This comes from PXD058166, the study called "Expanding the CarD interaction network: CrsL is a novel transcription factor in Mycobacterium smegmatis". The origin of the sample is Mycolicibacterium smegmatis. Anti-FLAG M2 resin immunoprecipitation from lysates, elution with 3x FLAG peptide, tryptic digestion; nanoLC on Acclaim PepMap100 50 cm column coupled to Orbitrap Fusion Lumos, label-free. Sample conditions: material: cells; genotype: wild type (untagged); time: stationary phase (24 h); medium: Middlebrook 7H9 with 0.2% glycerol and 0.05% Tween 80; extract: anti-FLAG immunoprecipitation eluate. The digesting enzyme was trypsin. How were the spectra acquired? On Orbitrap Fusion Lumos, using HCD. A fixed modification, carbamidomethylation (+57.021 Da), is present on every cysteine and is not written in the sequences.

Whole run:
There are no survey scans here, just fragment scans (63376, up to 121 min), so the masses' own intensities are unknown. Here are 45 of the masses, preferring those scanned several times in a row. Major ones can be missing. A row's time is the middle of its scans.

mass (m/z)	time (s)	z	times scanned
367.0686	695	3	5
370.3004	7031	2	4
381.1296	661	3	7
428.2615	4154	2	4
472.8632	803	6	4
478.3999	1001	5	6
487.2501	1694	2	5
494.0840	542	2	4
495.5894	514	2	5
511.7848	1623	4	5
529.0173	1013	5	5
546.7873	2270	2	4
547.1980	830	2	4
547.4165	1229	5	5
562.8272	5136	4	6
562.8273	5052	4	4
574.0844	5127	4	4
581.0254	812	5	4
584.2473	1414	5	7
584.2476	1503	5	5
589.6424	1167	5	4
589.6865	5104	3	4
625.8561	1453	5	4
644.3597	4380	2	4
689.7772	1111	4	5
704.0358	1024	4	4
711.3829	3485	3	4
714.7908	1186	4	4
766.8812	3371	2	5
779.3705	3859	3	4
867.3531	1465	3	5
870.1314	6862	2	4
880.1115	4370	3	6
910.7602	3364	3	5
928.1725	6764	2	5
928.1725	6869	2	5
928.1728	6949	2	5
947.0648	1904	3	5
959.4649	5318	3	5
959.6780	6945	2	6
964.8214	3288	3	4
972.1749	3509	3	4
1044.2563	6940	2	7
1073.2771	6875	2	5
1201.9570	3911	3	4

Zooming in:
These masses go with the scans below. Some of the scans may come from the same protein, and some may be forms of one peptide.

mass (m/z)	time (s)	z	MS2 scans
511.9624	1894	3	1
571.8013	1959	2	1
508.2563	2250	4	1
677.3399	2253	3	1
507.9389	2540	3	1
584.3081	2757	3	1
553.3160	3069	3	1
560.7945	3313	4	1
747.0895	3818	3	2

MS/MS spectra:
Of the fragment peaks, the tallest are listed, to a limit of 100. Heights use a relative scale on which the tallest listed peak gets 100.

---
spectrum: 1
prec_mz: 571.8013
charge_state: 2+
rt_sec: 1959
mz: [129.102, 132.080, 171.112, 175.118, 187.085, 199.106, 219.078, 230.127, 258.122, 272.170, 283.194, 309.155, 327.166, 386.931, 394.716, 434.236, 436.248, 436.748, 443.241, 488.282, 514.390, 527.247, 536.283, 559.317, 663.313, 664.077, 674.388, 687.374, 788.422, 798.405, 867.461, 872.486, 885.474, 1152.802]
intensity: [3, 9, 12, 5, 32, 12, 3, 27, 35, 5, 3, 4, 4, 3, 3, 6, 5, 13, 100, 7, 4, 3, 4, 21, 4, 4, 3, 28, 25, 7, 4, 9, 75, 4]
Peak annotations: 171.112 [PT-CO internal] | 175.118 [y_1] | 199.106 [PT internal] | 230.127 [a_2] | 258.122 [b_2] | 309.155 [PTQ-H2O internal] | 327.166 [PTQ internal] | 394.716 [y_7(2+)] | 434.236 [y_8-H2O(2+)] | 443.241 [y_8(2+)] | 488.282 [y_4] | 527.247 [PTQAE internal] | 536.283 [y_9(2+)] | 559.317 [y_5] | 687.374 [y_6] | 788.422 [y_7] | 867.461 [y_8-H2O] | 885.474 [y_8]
Call: AWPTQAELAR (almost certain)

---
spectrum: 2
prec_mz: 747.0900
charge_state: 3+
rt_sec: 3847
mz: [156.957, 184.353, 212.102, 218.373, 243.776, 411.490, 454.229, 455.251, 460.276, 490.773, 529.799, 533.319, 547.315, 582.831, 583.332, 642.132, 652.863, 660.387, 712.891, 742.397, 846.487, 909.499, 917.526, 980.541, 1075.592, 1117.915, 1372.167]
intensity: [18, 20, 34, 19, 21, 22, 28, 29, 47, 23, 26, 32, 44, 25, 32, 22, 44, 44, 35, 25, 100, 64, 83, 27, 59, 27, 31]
Peak annotations: 454.229 [b_5] | 455.251 [b_9(2+)] | 460.276 [y_4] | 547.315 [b_11(2+)] | 582.831 [b_12(2+)] | 583.332 [b_12(2+)+i] | 652.863 [b_14-H2O(2+)] | 660.387 [y_6] | 846.487 [y_8] | 909.499 [b_9] | 917.526 [y_9] | 1075.592 [y_11]
Call: IGPADKVLDLAAGTAVSTVELAK (highly likely)

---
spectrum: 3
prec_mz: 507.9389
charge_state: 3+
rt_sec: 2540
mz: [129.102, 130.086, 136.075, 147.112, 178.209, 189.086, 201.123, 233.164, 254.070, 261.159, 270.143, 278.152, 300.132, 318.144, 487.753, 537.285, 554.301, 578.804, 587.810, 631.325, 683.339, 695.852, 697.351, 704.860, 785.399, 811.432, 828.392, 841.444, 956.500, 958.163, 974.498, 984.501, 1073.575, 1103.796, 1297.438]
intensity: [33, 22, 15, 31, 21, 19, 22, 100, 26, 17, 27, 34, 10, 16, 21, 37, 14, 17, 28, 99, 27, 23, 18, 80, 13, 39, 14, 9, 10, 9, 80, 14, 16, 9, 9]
Peak annotations: 129.102 [y_1-H2O] | 130.086 [y_1-NH3] | 136.075 [imm Y] | 147.112 [y_1] | 189.086 [ST internal] | 201.123 [TV internal] | 233.164 [a_2] | 261.159 [b_2] | 278.152 [y_2] | 487.753 [y_7(2+)] | 537.285 [y_8(2+)] | 554.301 [y_4] | 578.804 [y_9-H2O(2+)] | 587.810 [y_9(2+)] | 631.325 [y_10(2+)] | 683.339 [y_5] | 695.852 [y_11-H2O(2+)] | 704.860 [y_11(2+)] | 811.432 [y_6] | 974.498 [y_7] | 1073.575 [y_8]
Call: LFSTVYKEYLMK (almost certain)

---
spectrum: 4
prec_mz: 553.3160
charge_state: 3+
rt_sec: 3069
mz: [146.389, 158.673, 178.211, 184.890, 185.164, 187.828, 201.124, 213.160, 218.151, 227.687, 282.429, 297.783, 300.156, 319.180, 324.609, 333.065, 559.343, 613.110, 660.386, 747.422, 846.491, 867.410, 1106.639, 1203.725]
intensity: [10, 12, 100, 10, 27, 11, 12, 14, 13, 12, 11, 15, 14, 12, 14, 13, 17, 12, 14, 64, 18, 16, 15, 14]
Peak annotations: 185.164 [a_2] | 201.124 [y_2-NH3] | 213.160 [b_2] | 218.151 [y_2] | 300.156 [DLA internal] | 559.343 [y_5] | 660.386 [y_6] | 747.422 [y_7] | 846.491 [y_8]
Call: VLDLAAGTAVSTVELAK (highly likely)

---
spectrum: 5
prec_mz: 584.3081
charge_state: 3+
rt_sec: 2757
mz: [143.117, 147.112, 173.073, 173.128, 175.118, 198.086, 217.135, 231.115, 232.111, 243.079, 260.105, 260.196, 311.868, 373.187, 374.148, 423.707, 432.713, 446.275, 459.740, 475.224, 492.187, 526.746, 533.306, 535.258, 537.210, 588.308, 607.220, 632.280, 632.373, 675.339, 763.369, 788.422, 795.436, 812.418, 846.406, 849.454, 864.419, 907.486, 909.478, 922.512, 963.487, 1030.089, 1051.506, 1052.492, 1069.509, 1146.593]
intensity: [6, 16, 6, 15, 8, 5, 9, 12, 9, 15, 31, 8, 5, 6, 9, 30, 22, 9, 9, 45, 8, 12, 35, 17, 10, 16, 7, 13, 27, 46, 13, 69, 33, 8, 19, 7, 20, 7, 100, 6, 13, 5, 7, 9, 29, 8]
Peak annotations: 175.118 [y_1] | 373.187 [b_6-H2O(2+)] | 423.707 [b_7-H2O(2+)] | 432.713 [b_7(2+)] | 475.224 [y_4] | 588.308 [y_5] | 675.339 [y_6] | 763.369 [b_6] | 788.422 [y_7] | 846.406 [b_7-H2O] | 864.419 [b_7] | 963.487 [b_8]
Call: RYDLTNTVLSLGQDR (almost certain)
Probable co-eluting peptide: VCNYVSWIK, 2+, precursor 584.79. Ions: 147.112 [y_1] | 260.105 [b_2] | 260.196 [y_2] | 374.148 [b_3] | 446.275 [y_3] | 533.306 [y_4] | 537.210 [b_4] | 632.373 [y_5] | 795.436 [y_6] | 909.478 [y_7] | 1069.509 [y_8]

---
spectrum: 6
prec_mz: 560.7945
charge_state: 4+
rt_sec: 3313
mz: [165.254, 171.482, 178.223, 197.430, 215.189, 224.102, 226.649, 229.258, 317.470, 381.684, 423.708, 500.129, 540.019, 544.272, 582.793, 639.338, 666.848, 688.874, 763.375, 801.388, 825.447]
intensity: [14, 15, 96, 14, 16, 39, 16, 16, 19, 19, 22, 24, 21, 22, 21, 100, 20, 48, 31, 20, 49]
Peak annotations: 381.684 [y_5-NH3(2+)] | 423.708 [b_7-H2O(2+)] | 582.793 [y_9(2+)] | 639.338 [y_10(2+)] | 688.874 [y_11(2+)] | 763.375 [b_6]
Call: RYDLTNTVLSLGQDRFWR (about even)

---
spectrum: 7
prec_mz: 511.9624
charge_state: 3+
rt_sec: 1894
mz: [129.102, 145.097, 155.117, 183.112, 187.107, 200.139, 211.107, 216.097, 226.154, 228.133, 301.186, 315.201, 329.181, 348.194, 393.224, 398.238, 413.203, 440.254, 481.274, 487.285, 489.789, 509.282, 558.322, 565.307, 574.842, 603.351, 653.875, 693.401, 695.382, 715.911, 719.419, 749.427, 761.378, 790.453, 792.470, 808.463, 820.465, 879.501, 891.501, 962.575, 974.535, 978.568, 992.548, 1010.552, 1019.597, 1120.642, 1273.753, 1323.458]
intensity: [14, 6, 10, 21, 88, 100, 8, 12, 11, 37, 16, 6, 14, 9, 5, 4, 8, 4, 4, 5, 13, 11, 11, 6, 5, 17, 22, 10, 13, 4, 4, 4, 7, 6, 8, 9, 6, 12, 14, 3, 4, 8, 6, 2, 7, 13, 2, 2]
Peak annotations: 187.107 [y_2] | 200.139 [a_2] | 211.107 [b_2-NH3] | 216.097 [TGG internal] | 226.154 [KP internal] | 228.133 [b_2] | 301.186 [a_3] | 315.201 [y_3] | 329.181 [b_3] | 348.194 [y_7(2+)] | 393.224 [ALHA internal] | 398.238 [y_4-H2O] | 440.254 [y_9(2+)] | 481.274 [y_10-NH3(2+)] | 487.285 [y_5] | 489.789 [y_10(2+)] | 558.322 [y_6] | 574.842 [y_12(2+)] | 603.351 [y_13(2+)] | 653.875 [y_14(2+)] | 695.382 [y_7] | 790.453 [y_8-H2O] | 808.463 [y_8] | 879.501 [y_9] | 978.568 [y_10]
Call: NLTGGIVALHAATKPA (almost certain)

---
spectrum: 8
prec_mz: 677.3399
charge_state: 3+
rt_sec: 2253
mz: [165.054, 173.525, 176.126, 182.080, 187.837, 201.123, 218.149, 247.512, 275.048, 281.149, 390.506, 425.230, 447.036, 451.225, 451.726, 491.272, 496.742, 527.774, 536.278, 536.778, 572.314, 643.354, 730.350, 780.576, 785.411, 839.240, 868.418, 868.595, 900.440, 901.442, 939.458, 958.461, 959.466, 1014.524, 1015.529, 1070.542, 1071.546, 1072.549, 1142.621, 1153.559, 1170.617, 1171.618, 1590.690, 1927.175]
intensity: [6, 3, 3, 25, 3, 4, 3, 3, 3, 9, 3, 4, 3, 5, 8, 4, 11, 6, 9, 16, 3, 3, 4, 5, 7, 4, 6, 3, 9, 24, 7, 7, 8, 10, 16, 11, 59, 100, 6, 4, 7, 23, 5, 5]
Peak annotations: 201.123 [y_2-NH3] | 218.149 [y_2] | 496.742 [b_9(2+)] | 868.418 [y_8] | 939.458 [y_9] | 1153.559 [y_11]
Call: ASLEKNPHDVASMFDAVAK (highly likely)

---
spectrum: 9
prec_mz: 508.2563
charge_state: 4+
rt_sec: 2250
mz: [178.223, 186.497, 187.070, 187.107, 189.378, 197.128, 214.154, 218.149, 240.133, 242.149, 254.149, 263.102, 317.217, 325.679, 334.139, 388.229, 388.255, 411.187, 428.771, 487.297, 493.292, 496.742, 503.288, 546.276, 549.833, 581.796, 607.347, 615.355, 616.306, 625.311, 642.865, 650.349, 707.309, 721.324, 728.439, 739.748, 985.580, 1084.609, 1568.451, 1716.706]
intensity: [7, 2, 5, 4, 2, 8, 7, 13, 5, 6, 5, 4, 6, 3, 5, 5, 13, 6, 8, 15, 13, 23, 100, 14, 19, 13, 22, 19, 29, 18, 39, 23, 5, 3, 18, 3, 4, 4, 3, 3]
Peak annotations: 187.070 [DA internal] | 218.149 [y_2] | 242.149 [AVA internal] | 254.149 [b_3-H2O] | 263.102 [FD internal] | 317.217 [y_3] | 325.679 [y_6(2+)] | 334.139 [FDA internal] | 388.255 [y_4] | 496.742 [b_9(2+)] | 546.276 [b_10(2+)] | 581.796 [b_11(2+)] | 616.306 [b_12-H2O(2+)] | 625.311 [b_12(2+)] | 650.349 [y_6]
Call: ASLEKNPHDVASMFDAVAK (almost certain)

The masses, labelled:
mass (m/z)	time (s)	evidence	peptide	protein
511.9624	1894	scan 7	NLTGGIVALHAATKPA	menG
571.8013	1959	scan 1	AWPTQAELAR	menG
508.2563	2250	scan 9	ASLEKNPHDVASMFDAVAK	menG
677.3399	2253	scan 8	ASLEKNPHDVASMFDAVAK	menG
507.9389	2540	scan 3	LFSTVYKEYLMK	menG
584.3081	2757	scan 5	RYDLTNTVLSLGQDR	menG
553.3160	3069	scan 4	VLDLAAGTAVSTVELAK	menG
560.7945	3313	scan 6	RYDLTNTVLSLGQDRFWR (uncertain)	menG, if the peptide is right
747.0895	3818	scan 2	IGPADKVLDLAAGTAVSTVELAK	menG

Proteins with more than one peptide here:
- Scans 1, 2, 3, 4, 5, 7, 8 and 9: 7 peptides of Demethylmenaquinone methyltransferase (menG, A0QRH1). These scans cover residues 4-37, 49-71, 155-166, 191-200 and 214-229 of its 229 residues. Scan 6 may belong here too.